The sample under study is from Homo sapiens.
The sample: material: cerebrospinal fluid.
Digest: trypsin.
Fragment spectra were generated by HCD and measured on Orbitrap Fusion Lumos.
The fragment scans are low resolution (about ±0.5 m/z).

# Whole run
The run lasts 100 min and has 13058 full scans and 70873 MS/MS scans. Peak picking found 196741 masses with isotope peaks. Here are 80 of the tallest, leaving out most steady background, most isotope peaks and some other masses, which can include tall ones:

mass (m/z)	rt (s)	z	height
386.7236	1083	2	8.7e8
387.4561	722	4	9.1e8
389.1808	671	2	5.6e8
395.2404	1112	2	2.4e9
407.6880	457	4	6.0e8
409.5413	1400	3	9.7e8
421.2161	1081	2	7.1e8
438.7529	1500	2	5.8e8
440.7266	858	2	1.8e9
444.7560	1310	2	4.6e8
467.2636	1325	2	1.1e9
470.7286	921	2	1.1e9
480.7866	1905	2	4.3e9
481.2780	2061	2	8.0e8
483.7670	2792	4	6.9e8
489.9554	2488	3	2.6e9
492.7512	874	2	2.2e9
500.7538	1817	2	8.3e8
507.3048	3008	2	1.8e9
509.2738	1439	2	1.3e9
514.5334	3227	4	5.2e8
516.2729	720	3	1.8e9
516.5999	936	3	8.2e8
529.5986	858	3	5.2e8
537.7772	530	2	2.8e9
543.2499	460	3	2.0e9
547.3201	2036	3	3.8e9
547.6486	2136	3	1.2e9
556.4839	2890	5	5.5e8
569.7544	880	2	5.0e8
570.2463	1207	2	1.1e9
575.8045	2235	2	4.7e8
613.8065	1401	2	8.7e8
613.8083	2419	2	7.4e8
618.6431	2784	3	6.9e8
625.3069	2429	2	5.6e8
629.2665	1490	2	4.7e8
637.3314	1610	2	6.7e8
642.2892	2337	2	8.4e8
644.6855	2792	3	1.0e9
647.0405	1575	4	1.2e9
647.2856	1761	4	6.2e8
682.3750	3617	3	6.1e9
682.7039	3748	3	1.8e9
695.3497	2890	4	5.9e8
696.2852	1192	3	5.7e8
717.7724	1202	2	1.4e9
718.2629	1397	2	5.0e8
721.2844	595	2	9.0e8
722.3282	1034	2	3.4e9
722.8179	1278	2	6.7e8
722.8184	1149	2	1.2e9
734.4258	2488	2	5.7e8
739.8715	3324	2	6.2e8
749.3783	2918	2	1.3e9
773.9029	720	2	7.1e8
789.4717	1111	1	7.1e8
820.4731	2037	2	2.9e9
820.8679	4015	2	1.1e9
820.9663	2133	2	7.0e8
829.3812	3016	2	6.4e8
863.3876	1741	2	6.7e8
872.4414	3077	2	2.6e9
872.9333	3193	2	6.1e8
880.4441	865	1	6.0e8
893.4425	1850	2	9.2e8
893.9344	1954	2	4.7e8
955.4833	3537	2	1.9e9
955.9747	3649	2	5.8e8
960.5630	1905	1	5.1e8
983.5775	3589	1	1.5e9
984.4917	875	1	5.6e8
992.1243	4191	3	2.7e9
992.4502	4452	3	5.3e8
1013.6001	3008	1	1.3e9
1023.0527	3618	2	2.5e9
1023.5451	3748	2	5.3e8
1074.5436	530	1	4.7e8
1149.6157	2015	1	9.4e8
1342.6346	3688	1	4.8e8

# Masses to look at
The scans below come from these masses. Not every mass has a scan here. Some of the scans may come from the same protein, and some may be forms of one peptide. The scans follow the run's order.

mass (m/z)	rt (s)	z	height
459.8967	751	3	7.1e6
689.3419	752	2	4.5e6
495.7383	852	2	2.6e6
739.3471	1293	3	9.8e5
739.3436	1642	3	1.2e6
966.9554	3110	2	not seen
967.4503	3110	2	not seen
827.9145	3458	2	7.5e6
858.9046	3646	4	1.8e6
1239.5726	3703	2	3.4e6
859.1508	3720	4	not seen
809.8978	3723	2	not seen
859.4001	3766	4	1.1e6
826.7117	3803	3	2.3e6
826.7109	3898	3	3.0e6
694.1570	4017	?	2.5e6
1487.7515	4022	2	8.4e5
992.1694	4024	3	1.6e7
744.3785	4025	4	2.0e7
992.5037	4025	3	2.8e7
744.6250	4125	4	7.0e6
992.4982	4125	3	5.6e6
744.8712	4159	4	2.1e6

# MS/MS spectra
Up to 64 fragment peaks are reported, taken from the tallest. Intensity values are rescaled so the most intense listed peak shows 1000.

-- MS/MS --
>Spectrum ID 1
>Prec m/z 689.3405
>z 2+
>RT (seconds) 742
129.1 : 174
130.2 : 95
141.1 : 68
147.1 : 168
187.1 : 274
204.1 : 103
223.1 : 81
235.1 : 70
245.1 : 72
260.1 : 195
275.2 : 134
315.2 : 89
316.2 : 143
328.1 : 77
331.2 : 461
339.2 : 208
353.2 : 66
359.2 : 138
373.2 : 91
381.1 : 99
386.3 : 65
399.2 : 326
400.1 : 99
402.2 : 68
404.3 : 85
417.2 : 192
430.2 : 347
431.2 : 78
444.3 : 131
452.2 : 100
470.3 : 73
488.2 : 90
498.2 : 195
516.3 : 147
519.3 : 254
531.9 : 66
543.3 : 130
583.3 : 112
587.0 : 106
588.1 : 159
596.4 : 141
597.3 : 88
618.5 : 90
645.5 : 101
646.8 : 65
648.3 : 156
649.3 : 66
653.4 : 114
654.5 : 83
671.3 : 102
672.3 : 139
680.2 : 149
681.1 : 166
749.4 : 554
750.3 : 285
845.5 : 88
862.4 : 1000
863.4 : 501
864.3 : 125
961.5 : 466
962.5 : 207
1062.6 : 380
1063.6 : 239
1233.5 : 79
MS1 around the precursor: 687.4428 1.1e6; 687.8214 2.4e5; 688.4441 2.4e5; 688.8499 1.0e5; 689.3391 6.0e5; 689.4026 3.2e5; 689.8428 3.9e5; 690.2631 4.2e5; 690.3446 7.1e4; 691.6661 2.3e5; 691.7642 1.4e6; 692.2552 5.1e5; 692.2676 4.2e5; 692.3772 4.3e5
Top candidate: ADQ(deam)TVLTEDEKK
Est. probability: 99%
Ion assignments: 147.1 y1; 275.2 y2; 404.3 y3; 519.3 y4; 648.3 y5; 749.4 y6; 862.4 y7; 961.5 y8; 1062.6 y9; 531.9 y9 2+; 596.4 y10 2+; 187.1 b2; 316.2 b3; 417.2 b4; 516.3 b5; 129.1 y1-H2O; 386.3 y3-H2O; 399.2 b4-H2O; 498.2 b5-H2O; 488.2 a5; 680.2 prec-H2O 2+; 649.3 y5 13C; 750.3 y6 13C; 863.4 y7 13C; 962.5 y8 13C; 1063.6 y9 13C

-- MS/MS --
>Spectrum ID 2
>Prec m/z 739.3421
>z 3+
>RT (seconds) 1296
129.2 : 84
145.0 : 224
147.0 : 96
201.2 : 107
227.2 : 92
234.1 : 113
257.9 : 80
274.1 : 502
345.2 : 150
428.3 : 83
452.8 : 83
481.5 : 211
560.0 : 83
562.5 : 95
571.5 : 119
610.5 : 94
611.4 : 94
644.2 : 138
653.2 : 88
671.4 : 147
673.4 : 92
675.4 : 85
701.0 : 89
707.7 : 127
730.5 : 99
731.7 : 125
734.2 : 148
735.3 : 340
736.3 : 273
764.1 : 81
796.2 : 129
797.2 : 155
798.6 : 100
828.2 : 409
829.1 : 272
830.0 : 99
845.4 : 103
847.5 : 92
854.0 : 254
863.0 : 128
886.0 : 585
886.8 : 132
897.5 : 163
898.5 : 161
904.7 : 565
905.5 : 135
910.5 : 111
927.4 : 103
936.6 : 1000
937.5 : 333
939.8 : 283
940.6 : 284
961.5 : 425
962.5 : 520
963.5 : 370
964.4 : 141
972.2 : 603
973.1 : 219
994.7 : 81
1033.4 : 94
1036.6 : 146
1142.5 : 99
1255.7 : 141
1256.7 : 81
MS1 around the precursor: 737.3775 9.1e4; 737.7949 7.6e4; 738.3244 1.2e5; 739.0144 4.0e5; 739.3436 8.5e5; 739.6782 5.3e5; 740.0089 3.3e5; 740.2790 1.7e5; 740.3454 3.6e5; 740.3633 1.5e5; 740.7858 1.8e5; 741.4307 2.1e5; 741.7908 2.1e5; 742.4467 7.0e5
Top candidate: SGEATDGARPQ(deam)ALPEPM(ox)QESK
Est. probability: 80%
Could also be: SGEATDGARPQALPEPM(ox)Q(deam)ESK (15%)
Same sequence; the site is what is uncertain.
Ion assignments for the leading candidate: 147.0 y1; 234.1 y2; 735.3 y6; 961.5 y8; 481.5 y8 2+; 828.2 y15 2+; 886.0 y16 2+; 936.6 y17 2+; 972.2 y18 2+; 1036.6 y19 2+; 145.0 b2; 274.1 b3; 345.2 b4; 845.4 b9; 1142.5 b12; 1255.7 b13; 129.2 y1-H2O; 428.3 b5-H2O; 671.4 b8-H2O; 927.4 b18 2+ or y17-H2O 2+; 1256.7 b13 13C

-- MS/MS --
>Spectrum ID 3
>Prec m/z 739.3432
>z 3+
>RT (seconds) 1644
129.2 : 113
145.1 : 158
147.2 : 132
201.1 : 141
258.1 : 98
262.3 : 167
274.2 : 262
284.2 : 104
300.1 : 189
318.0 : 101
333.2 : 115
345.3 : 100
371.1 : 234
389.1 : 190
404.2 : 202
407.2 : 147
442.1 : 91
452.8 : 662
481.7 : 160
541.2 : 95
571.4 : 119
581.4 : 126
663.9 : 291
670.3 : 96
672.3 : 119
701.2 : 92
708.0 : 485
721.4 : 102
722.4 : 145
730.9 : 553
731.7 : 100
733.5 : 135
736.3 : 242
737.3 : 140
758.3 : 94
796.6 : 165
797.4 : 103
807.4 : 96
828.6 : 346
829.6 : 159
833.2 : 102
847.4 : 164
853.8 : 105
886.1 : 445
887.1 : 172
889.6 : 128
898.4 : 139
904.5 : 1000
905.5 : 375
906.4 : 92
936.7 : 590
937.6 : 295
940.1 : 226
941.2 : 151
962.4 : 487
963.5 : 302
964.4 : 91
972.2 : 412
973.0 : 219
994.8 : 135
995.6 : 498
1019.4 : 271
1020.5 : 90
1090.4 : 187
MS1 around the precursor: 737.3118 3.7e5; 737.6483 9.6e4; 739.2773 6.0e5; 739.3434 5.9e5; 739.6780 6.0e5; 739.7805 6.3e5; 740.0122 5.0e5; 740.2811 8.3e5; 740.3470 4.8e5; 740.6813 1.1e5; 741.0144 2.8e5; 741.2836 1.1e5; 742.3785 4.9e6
Top candidate: SGEATDGARPQALPEPM(ox)Q(deam)ESK
Est. probability: 80%
Could also be: SGEATDGARPQALPEP(ox)MQ(deam)ESK (5%); another sequence or form (15%)
Same sequence; the site is what is uncertain.
Ion assignments for the leading candidate: 147.2 y1; 736.3 y6; 962.4 y8; 828.6 y15 2+; 886.1 y16 2+; 936.7 y17 2+; 972.2 y18 2+; 145.1 b2; 274.2 b3; 571.4 b12 2+; 847.4 y7-H2O; 733.5 prec-H2O 3+; 737.3 y6 13C; 963.5 y8 13C

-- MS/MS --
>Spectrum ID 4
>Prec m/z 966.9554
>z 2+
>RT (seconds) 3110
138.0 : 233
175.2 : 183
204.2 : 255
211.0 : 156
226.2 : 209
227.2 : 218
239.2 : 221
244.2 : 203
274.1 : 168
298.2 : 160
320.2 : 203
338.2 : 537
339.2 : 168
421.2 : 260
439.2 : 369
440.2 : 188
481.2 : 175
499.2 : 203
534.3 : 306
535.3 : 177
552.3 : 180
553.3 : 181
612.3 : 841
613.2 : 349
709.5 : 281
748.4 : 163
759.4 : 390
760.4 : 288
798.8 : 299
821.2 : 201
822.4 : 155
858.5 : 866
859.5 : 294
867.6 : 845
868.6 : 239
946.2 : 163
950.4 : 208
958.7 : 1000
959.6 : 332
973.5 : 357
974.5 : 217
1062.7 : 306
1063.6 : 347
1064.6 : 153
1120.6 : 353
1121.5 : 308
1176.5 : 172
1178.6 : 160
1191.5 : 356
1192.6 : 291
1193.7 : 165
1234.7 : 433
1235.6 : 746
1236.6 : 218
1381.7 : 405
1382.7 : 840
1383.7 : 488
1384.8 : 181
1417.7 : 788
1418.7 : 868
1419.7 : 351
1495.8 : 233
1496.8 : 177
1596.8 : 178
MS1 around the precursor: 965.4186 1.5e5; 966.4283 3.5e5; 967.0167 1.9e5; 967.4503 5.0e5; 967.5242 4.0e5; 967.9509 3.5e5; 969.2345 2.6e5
Top candidate: GSVGSEPQAFDVFPENPR
Est. probability: 99%
Ion assignments: 175.2 y1; 612.3 y5; 759.4 y6; 858.5 y7; 973.5 y8; 1120.6 y9; 1191.5 y10; 244.2 b3; 1418.7 b14; 226.2 b3-H2O; 227.2 b3-NH3; 499.2 b6-H2O; 613.2 y5 13C; 859.5 y7 13C; 974.5 y8 13C; 1121.5 y9 13C; 1192.6 y10 13C; 1419.7 b14 13C

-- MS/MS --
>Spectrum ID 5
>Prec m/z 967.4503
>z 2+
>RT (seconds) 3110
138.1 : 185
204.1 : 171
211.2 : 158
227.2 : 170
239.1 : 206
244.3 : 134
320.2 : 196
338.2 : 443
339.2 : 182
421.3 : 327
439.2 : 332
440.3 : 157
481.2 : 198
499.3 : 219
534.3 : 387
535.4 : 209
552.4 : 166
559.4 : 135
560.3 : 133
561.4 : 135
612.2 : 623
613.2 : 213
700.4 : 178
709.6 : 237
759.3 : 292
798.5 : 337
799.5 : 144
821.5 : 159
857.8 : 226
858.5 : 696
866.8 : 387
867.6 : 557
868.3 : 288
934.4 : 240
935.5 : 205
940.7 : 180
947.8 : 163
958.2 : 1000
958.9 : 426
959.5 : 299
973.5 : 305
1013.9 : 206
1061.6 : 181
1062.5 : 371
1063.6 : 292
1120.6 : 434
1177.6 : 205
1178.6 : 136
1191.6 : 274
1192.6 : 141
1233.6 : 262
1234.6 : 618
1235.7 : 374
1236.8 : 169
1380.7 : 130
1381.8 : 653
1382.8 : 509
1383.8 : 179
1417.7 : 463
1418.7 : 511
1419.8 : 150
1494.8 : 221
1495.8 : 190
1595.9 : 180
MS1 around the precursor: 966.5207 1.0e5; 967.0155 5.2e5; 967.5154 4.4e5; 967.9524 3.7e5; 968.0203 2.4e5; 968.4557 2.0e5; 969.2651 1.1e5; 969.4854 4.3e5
Relative to scan 4, this peptide measures about 0.99 Da heavier. The peaks in common include scan 4's b3, y5, y6, y7, y8, y9 and y10.
Top candidate: GSVGSEPQ(deam)AFDVFPENPR
Est. probability: 95%
Ion assignments: 612.2 y5; 759.3 y6; 858.5 y7; 973.5 y8; 1120.6 y9; 1191.6 y10; 1417.7 y12; 709.6 y12 2+; 244.3 b3; 700.4 y12-H2O 2+; 499.3 b6-H2O; 958.2 prec-H2O 2+; 613.2 y5 13C; 1192.6 y10 13C; 1418.7 y12 13C

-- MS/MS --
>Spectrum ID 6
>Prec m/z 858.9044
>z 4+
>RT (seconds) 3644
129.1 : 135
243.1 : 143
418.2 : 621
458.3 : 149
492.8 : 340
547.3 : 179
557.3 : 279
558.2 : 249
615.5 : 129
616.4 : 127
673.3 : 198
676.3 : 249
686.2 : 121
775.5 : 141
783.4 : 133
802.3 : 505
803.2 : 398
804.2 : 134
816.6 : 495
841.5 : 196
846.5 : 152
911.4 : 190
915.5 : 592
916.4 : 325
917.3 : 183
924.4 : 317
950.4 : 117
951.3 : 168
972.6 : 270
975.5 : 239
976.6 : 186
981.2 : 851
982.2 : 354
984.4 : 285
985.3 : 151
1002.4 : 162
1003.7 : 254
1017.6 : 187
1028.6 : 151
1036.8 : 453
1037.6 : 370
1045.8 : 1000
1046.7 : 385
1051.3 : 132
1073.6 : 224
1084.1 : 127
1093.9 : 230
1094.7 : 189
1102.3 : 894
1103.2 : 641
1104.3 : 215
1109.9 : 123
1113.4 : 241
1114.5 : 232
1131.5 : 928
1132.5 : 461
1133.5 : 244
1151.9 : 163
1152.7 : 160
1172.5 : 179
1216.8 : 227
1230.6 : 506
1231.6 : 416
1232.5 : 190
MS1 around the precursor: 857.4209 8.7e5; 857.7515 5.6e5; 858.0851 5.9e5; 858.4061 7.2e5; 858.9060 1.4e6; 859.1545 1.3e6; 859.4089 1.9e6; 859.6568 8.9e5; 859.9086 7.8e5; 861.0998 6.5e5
Top candidate: HSGFEDELSEVLENQSSQAELKEAVEEPSSK
Est. probability: 99%
Ion assignments: 418.2 y4; 547.3 y5; 676.3 y6; 775.5 y7; 846.5 y8; 975.5 y9; 816.6 y15 2+; 924.4 y17 2+; 981.2 y18 2+; 1045.8 y19 2+; 1102.3 y20 2+; 1151.9 y21 2+; 1051.3 y28 3+; 673.3 b6; 802.3 b7; 458.3 b8 2+; 1002.4 b9; 1131.5 b10; 1230.6 b11; 129.1 y1-H2O; 984.4 b9-H2O; 1113.4 b10-H2O; 976.6 y9 13C; 985.3 b9-H2O 13C; 1132.5 b10 13C; 1231.6 b11 13C

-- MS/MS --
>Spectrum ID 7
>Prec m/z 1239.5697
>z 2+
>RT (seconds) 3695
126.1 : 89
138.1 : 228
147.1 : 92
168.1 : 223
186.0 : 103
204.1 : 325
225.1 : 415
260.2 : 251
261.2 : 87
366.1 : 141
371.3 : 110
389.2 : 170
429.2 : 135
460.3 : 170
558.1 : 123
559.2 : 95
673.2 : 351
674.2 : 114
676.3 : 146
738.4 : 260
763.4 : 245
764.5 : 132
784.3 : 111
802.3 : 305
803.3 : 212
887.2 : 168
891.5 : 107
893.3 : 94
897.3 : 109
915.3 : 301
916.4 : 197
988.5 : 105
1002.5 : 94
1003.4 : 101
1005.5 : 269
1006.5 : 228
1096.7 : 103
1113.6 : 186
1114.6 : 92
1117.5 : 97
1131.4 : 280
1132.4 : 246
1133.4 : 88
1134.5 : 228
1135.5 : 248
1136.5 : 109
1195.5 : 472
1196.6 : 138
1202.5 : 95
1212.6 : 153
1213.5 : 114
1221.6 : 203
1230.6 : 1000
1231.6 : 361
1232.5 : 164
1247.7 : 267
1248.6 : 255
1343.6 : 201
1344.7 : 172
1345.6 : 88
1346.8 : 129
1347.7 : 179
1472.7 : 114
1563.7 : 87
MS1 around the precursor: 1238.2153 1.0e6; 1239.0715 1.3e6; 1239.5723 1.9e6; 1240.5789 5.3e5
Top candidate: HSGFEDELSEVLENQSSQ(deam)AELK isolated at M+1
Est. probability: 80%
Could also be: HSGFEDELSEVLEN(deam)QSSQ(deam)AELK (5%); another sequence or form (15%)
A deamidated peptide is hard to tell from a heavier isotope of the unmodified one.
Ion assignments for the leading candidate: 147.1 y1; 260.2 y2; 389.2 y3; 460.3 y4; 676.3 y6; 763.4 y7; 891.5 y8; 1005.5 y9; 1134.5 y10; 1247.7 y11; 1346.8 y12; 738.4 y13 2+; 225.1 b2; 429.2 b4; 558.1 b5; 673.2 b6; 802.3 b7; 915.3 b8; 1002.5 b9; 1131.4 b10; 1343.6 b12; 1472.7 b13; 371.3 y3-H2O; 988.5 y9-NH3; 1117.5 y10-NH3; 784.3 b7-H2O; 897.3 b8-H2O; 1202.5 a11; 674.2 b6 13C; 764.5 y7 13C; 916.4 b8 13C; 1132.4 b10 13C; 1248.6 y11 13C; 1344.7 b12 13C

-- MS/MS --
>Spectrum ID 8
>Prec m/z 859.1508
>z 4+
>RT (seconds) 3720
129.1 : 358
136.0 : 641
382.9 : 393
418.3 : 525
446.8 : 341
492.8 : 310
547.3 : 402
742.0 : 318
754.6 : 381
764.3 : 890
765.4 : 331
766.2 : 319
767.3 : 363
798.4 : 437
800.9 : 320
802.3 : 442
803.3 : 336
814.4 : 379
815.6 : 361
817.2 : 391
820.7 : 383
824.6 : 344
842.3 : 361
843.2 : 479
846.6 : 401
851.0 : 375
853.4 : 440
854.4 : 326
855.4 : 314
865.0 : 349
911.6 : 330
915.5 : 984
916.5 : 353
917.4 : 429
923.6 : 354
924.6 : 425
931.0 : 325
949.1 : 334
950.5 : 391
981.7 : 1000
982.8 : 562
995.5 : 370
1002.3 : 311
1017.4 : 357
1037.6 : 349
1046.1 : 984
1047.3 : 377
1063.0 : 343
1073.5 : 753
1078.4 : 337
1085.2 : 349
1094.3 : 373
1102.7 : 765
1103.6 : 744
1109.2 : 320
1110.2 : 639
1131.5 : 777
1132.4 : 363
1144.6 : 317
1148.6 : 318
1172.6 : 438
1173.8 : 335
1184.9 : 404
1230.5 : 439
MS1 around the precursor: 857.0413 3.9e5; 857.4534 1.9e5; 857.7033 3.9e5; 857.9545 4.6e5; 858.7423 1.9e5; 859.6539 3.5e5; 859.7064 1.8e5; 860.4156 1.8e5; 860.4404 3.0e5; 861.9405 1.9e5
Top candidate: HSGFEDELSEVLENQSSQ(deam)AELKEAVEEPSSK
Est. probability: 40%
Could also be: HSGFEDELSEVLENQ(deam)SSQAELKEAVEEPSSK (30%); HSGFEDELSEVLEN(deam)QSSQAELKEAVEEPSSK (20%)
Same sequence; the site is what is uncertain.
Ion assignments for the leading candidate: 418.3 y4; 547.3 y5; 846.6 y8; 817.2 y15 2+; 924.6 y17 2+; 981.7 y18 2+; 1046.1 y19 2+; 1102.7 y20 2+; 802.3 b7; 915.5 b8; 1131.5 b10; 129.1 y1-H2O; 1230.5 b11 or b22 2+; 916.5 b8 13C; 1132.4 b10 13C

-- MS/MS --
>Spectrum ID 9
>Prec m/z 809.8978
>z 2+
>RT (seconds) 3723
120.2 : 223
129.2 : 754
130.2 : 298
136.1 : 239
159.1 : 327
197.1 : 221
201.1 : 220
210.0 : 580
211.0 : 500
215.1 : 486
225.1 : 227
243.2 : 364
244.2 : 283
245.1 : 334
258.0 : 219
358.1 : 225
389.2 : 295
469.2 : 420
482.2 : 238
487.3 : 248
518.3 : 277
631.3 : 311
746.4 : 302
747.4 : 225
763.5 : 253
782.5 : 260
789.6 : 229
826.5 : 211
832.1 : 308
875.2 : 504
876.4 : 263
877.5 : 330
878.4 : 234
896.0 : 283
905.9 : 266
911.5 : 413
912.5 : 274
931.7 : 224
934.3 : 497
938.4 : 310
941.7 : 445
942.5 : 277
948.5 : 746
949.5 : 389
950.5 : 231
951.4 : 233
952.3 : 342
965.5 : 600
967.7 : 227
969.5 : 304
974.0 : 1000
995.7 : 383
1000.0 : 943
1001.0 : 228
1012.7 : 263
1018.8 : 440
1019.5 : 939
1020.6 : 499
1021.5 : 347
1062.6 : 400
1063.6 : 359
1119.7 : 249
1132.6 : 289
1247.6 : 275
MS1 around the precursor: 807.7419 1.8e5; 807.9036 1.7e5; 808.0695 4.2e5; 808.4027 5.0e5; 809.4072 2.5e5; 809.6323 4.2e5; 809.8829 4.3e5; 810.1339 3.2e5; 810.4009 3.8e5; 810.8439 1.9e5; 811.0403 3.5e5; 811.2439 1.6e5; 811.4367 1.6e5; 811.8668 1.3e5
Top candidate: ELEN(deam)LAAMDLELQ(deam)K
Est. probability: 99%
Ion assignments: 389.2 y3; 518.3 y4; 631.3 y5; 746.4 y6; 877.5 y7; 948.5 y8; 1019.5 y9; 1132.6 y10; 1247.6 y11; 243.2 b2; 487.3 b4; 129.2 y1-H2O; 225.1 b2-H2O; 469.2 b4-H2O; 215.1 a2; 878.4 y7 13C; 949.5 y8 13C; 1020.6 y9 13C

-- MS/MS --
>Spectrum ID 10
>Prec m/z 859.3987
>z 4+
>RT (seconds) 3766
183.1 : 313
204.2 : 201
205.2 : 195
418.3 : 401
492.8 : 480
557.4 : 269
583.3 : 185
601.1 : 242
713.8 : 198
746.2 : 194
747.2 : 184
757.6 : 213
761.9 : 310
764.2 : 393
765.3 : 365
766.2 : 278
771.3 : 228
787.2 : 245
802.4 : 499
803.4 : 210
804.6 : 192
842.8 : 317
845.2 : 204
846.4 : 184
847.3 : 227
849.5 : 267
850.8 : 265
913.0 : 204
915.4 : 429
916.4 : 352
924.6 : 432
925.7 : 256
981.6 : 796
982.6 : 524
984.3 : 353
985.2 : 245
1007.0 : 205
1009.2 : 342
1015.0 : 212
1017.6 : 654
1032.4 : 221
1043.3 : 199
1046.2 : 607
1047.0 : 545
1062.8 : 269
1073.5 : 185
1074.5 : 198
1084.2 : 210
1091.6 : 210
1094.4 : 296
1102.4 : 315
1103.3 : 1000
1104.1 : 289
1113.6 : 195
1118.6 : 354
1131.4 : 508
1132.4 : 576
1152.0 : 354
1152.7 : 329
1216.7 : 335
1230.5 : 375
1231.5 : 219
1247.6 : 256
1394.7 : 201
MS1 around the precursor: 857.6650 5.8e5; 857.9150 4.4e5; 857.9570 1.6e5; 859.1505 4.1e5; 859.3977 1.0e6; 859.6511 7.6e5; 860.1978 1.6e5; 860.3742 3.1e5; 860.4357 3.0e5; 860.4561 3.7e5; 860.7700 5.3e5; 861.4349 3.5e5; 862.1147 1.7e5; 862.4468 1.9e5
Top candidate: HSGFEDELSEVLEN(deam)QSSQAELKEAVEEPSSK isolated at M+1
Est. probability: 60%
Could also be: HSGFEDELSEVLENQSSQ(deam)AELKEAVEEPSSK isolated at M+1 (25%); another sequence or form (15%)
Ion assignments for the leading candidate: 418.3 y4; 981.6 y18 2+; 1046.2 y19 2+; 1102.4 y20 2+; 1152.0 y21 2+; 802.4 b7; 915.4 b8; 1131.4 b10; 1230.5 b11; 1009.2 b18 2+; 1113.6 b10-H2O; 849.5 b15-H2O 2+; 1216.7 y11 or y22 2+; 803.4 b7 13C; 1231.5 b11 13C

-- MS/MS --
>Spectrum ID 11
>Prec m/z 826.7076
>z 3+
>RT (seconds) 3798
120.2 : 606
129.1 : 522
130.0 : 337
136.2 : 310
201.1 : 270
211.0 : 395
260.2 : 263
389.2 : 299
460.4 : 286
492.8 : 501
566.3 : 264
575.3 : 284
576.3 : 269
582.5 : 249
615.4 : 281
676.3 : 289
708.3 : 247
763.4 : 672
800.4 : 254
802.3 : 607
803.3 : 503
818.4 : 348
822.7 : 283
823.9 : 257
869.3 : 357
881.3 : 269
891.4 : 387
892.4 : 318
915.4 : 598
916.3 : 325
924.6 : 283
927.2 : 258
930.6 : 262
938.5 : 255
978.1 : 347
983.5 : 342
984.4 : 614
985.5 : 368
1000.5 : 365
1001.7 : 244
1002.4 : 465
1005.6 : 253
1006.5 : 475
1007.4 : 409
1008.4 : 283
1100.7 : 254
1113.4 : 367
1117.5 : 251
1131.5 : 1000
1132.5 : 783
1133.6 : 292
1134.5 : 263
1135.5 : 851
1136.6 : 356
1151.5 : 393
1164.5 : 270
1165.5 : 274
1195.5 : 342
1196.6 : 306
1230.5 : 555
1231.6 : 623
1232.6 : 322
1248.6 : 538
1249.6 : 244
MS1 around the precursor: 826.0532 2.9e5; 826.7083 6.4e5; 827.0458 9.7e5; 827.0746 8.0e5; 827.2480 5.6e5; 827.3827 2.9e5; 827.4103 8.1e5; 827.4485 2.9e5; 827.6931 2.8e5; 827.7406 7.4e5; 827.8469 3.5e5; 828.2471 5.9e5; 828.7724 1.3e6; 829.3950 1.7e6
Compared with scan 6, this peptide measures about 954.49 Da lighter. The peaks in common include that scan's b7, b9, b10 and b11.
Top candidate: HSGFEDELSEVLENQ(deam)SSQ(deam)AELK
Est. probability: 60%
Could also be: HSGFEDELSEVLEN(deam)QSSQ(deam)AELK (40%)
Same sequence; the site is what is uncertain.
Ion assignments for the leading candidate: 260.2 y2; 389.2 y3; 460.4 y4; 676.3 y6; 763.4 y7; 892.4 y8; 1006.5 y9; 1135.5 y10; 1248.6 y11; 802.3 b7; 915.4 b8; 1002.4 b9; 1131.5 b10; 566.3 b10 2+; 1230.5 b11; 129.1 y1-H2O; 1117.5 y10-H2O; 984.4 b9-H2O; 1113.4 b10-H2O; 120.2 immonium F; 916.3 b8 13C; 985.5 b9-H2O 13C; 1132.5 b10 13C; 1136.6 y10 13C; 1249.6 y11 13C

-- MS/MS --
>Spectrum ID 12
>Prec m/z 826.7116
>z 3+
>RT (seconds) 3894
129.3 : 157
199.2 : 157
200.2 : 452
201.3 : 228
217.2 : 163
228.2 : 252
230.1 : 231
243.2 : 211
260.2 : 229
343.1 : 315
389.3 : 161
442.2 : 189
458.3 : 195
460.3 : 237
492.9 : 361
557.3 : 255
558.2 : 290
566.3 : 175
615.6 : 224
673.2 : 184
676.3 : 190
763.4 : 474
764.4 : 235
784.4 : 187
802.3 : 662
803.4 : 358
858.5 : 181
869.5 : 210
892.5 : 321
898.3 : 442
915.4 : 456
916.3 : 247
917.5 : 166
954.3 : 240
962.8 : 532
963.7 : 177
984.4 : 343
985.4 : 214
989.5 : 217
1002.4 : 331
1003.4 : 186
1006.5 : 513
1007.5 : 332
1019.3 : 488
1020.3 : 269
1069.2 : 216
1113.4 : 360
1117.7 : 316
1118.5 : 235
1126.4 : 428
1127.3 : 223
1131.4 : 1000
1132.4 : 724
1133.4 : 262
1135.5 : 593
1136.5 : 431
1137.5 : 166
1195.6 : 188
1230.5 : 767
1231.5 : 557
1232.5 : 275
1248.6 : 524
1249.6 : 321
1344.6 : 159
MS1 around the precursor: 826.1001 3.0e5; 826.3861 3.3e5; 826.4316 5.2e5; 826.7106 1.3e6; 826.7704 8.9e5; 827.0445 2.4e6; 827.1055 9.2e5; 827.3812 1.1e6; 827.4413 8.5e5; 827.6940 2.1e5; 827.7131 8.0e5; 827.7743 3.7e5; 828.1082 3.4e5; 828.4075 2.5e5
Compared with scan 6, this peptide measures about 954.48 Da lighter. Recurring here: that scan's b6, b7, b8 2+, b9, b10 and b11.
Top candidate: HSGFEDELSEVLENQ(deam)SSQ(deam)AELK
Est. probability: 95%
Ion assignments: 260.2 y2; 389.3 y3; 460.3 y4; 676.3 y6; 763.4 y7; 892.5 y8; 1006.5 y9; 1135.5 y10; 1248.6 y11; 558.2 b5; 673.2 b6; 802.3 b7; 915.4 b8; 458.3 b8 2+; 1002.4 b9; 1131.4 b10; 566.3 b10 2+; 1230.5 b11; 858.5 b15 2+; 243.2 y2-NH3; 442.2 y4-H2O; 989.5 y9-NH3; 784.4 b7-H2O; 984.4 b9-H2O; 1113.4 b10-H2O; 764.4 y7 13C; 803.4 b7 13C; 916.3 b8 13C; 985.4 b9-H2O 13C; 1003.4 b9 13C; 1007.5 y9 13C; 1132.4 b10 13C; 1136.5 y10 13C; 1231.5 b11 13C; 1249.6 y11 13C

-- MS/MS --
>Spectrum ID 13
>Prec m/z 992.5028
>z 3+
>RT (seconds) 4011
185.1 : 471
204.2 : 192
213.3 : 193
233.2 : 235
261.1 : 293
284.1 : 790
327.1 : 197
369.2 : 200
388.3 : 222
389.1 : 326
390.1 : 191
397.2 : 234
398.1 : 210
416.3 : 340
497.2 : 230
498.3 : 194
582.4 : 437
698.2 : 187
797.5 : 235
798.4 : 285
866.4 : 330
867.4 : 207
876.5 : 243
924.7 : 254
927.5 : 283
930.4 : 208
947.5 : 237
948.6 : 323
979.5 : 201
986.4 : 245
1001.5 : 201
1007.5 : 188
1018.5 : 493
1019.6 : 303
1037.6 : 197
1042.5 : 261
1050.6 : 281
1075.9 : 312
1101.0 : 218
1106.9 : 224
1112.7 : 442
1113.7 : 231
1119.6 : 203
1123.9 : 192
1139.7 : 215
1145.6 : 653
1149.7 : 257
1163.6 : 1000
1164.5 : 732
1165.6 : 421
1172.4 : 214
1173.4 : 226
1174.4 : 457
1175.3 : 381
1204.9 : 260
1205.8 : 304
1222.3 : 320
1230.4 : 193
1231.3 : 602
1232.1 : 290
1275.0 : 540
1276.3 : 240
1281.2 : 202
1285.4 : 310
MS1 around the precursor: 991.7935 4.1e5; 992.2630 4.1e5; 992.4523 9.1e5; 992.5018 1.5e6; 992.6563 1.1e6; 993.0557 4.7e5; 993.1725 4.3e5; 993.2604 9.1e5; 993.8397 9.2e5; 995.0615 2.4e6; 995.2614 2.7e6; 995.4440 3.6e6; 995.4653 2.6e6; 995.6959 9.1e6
Top candidate: ADQTVLTEDEKKELEN(deam)LAAMDLELQK
Est. probability: 60%
Could also be: ADQTVLTEDEKKELENLAAMDLELQK isolated at M+1 (15%); another sequence or form (25%)
A deamidated peptide is hard to tell from a heavier isotope of the unmodified one.
Ion assignments for the leading candidate: 388.3 y3; 876.5 y7; 947.5 y8; 1018.5 y9; 1123.9 y19 2+; 1174.4 y20 2+; 1231.3 y21 2+; 416.3 b4; 979.5 b17 2+; 1173.4 b21 2+; 1001.5 y9-NH3; 497.2 b5-H2O; 1050.6 b19 2+ or y18-H2O 2+; 1230.4 b22 2+ or b11; 1019.6 y9 13C

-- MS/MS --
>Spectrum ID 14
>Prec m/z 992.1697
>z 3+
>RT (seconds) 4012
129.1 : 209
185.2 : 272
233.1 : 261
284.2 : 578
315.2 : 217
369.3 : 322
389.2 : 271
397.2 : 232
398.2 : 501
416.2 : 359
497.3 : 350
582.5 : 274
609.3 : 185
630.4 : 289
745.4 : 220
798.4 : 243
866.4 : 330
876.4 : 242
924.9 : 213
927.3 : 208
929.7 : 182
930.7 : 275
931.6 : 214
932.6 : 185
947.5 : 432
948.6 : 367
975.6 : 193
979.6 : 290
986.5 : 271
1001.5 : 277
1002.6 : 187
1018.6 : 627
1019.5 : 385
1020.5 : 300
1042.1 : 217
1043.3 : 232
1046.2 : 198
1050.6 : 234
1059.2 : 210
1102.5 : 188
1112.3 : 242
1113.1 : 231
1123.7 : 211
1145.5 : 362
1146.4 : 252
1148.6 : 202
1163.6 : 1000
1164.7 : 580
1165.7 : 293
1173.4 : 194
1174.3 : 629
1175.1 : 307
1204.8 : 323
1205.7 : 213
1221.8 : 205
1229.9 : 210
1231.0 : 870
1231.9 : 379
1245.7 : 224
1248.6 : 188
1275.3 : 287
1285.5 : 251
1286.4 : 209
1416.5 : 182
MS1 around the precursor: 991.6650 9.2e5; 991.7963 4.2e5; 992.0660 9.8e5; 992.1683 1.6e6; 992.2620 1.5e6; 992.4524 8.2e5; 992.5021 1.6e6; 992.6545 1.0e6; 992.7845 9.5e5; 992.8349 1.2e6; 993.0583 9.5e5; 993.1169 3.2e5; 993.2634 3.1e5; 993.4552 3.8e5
Top candidate: ADQTVLTEDEKKELENLAAMDLELQK
Est. probability: 99%
Ion assignments: 630.4 y5; 745.4 y6; 876.4 y7; 947.5 y8; 1018.6 y9; 1245.7 y11; 582.5 y15 3+; 1059.2 y18 2+; 1123.7 y19 2+; 1174.3 y20 2+; 1231.0 y21 2+; 315.2 b3; 416.2 b4; 1102.5 b10; 1173.4 b21 2+; 1229.9 b22 2+; 129.1 y1-H2O; 398.2 b4-H2O; 497.3 b5-H2O; 1001.5 y17 2+ or y9-NH3; 986.5 prec-H2O 3+; 1019.5 y9 13C

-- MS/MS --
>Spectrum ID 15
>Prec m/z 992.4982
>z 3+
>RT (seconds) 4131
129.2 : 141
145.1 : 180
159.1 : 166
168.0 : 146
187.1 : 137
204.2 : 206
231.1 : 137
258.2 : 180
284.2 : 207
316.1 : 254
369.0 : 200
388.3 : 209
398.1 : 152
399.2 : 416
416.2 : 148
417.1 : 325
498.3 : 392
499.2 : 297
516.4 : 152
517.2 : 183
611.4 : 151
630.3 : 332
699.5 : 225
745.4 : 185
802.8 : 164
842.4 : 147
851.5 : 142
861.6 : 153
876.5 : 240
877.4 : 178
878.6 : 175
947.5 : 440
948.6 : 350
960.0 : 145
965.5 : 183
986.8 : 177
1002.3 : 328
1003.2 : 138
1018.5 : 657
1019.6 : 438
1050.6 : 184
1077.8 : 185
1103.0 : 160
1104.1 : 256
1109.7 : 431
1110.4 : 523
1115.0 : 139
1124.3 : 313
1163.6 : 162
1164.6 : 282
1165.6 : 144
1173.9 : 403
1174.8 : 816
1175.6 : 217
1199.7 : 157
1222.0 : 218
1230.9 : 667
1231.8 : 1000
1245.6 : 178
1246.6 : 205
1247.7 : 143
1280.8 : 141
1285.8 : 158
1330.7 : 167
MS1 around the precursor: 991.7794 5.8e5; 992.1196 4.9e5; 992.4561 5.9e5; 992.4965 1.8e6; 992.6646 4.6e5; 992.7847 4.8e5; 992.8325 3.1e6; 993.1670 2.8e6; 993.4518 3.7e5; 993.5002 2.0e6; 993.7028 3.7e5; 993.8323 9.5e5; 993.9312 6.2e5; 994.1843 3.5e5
Against scan 14, this peptide measures about 0.99 Da heavier. Shared peaks include that scan's y5, y6, y7, y8, y9, y11 and y21 2+.
Top candidate: ADQ(deam)TVLTEDEKKELENLAAMDLELQK
Est. probability: 98%
Ion assignments: 388.3 y3; 517.2 y4; 630.3 y5; 745.4 y6; 876.5 y7; 947.5 y8; 1018.5 y9; 1245.6 y11; 1230.9 y21 2+; 1330.7 y23 2+; 187.1 b2; 316.1 b3; 417.1 b4; 258.2 y2-NH3; 399.2 b4-H2O; 498.3 b5-H2O; 611.4 b6-H2O; 842.4 b8-NH3; 1164.6 b21-H2O 2+; 1285.8 b23-H2O 2+; 159.1 a2; 1173.9 y20 2+ or b21 2+; 986.8 prec-H2O 3+; 1019.6 y9 13C

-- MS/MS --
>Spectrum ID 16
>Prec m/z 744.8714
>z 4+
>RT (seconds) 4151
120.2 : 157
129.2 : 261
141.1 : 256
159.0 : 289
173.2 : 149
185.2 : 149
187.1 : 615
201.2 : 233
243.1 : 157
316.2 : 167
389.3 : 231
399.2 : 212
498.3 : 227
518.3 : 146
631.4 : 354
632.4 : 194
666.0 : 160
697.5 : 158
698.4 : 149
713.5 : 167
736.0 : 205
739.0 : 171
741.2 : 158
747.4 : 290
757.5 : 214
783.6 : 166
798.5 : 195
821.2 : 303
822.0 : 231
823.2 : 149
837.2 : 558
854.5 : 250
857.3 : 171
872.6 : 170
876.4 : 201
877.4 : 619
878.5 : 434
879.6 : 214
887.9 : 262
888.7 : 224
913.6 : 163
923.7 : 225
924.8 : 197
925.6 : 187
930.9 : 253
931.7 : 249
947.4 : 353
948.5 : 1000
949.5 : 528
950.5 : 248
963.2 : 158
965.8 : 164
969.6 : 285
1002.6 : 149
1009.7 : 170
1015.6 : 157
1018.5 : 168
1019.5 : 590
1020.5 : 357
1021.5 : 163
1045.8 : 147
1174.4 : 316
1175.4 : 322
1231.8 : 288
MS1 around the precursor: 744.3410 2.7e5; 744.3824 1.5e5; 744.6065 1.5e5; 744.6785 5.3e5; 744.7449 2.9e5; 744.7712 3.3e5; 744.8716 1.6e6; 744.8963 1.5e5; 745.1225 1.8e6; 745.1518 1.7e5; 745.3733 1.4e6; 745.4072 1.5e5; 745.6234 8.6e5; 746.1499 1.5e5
Against scan 9, this peptide measures about 1357.68 Da heavier. Recurring here: that scan's y3, y4, y5, y7, y8 and y9.
Top candidate: ADQ(deam)TVLTEDEKKELENLAAMDLELQ(deam)K
Est. probability: 95%
Ion assignments: 389.3 y3; 518.3 y4; 631.4 y5; 877.4 y7; 948.5 y8; 1019.5 y9; 783.6 y20 3+; 821.2 y21 3+; 187.1 b2; 316.2 b3; 129.2 y1-H2O; 399.2 b4-H2O; 498.3 b5-H2O; 736.0 b13-H2O 2+ or y13-H2O 2+; 632.4 y5 13C; 878.5 y7 13C; 949.5 y8 13C; 1020.5 y9 13C

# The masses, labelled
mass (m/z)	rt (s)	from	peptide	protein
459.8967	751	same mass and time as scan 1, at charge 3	ADQ(deam)TVLTEDEKK	CHGB
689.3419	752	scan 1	ADQ(deam)TVLTEDEKK	CHGB
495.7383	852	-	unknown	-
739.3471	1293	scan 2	SGEATDGARPQ(deam)ALPEPM(ox)QESK (site uncertain)	CHGA
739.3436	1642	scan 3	SGEATDGARPQALPEPM(ox)Q(deam)ESK (site uncertain)	CHGA
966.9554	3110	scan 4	GSVGSEPQAFDVFPENPR	PRRT3
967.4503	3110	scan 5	GSVGSEPQ(deam)AFDVFPENPR	PRRT3
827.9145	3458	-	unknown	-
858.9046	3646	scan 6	HSGFEDELSEVLENQSSQAELKEAVEEPSSK	CHGA
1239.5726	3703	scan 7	HSGFEDELSEVLENQSSQ(deam)AELK isolated at M+1 (uncertain)	CHGA
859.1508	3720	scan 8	HSGFEDELSEVLENQSSQ(deam)AELKEAVEEPSSK (site uncertain)	CHGA
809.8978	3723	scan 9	ELEN(deam)LAAMDLELQ(deam)K	CHGB
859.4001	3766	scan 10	HSGFEDELSEVLEN(deam)QSSQAELKEAVEEPSSK isolated at M+1 (uncertain)	CHGA
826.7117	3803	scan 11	HSGFEDELSEVLENQ(deam)SSQ(deam)AELK (site uncertain)	CHGA
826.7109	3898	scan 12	HSGFEDELSEVLENQ(deam)SSQ(deam)AELK	CHGA
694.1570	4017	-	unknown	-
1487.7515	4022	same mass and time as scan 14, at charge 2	ADQTVLTEDEKKELENLAAMDLELQK	CHGB
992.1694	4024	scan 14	ADQTVLTEDEKKELENLAAMDLELQK	CHGB
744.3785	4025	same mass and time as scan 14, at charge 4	ADQTVLTEDEKKELENLAAMDLELQK	CHGB
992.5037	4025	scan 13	ADQTVLTEDEKKELEN(deam)LAAMDLELQK (uncertain)	CHGB, if the peptide is right
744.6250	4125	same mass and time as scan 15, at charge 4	ADQ(deam)TVLTEDEKKELENLAAMDLELQK	CHGB
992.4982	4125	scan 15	ADQ(deam)TVLTEDEKKELENLAAMDLELQK	CHGB
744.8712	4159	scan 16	ADQ(deam)TVLTEDEKKELENLAAMDLELQ(deam)K	CHGB

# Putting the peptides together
- Scans 1, 9, 14, 15 and 16: 3 peptides of Secretogranin-1 (CHGB, P05060). These scans cover residues 643-668 of its 677 residues. Scan 13 may belong here too.
- Scans 2, 3, 6, 7, 8, 10, 11 and 12: 3 peptides of Chromogranin-A (CHGA, P10645). These scans cover residues 97-127 and 142-162 of its 457 residues.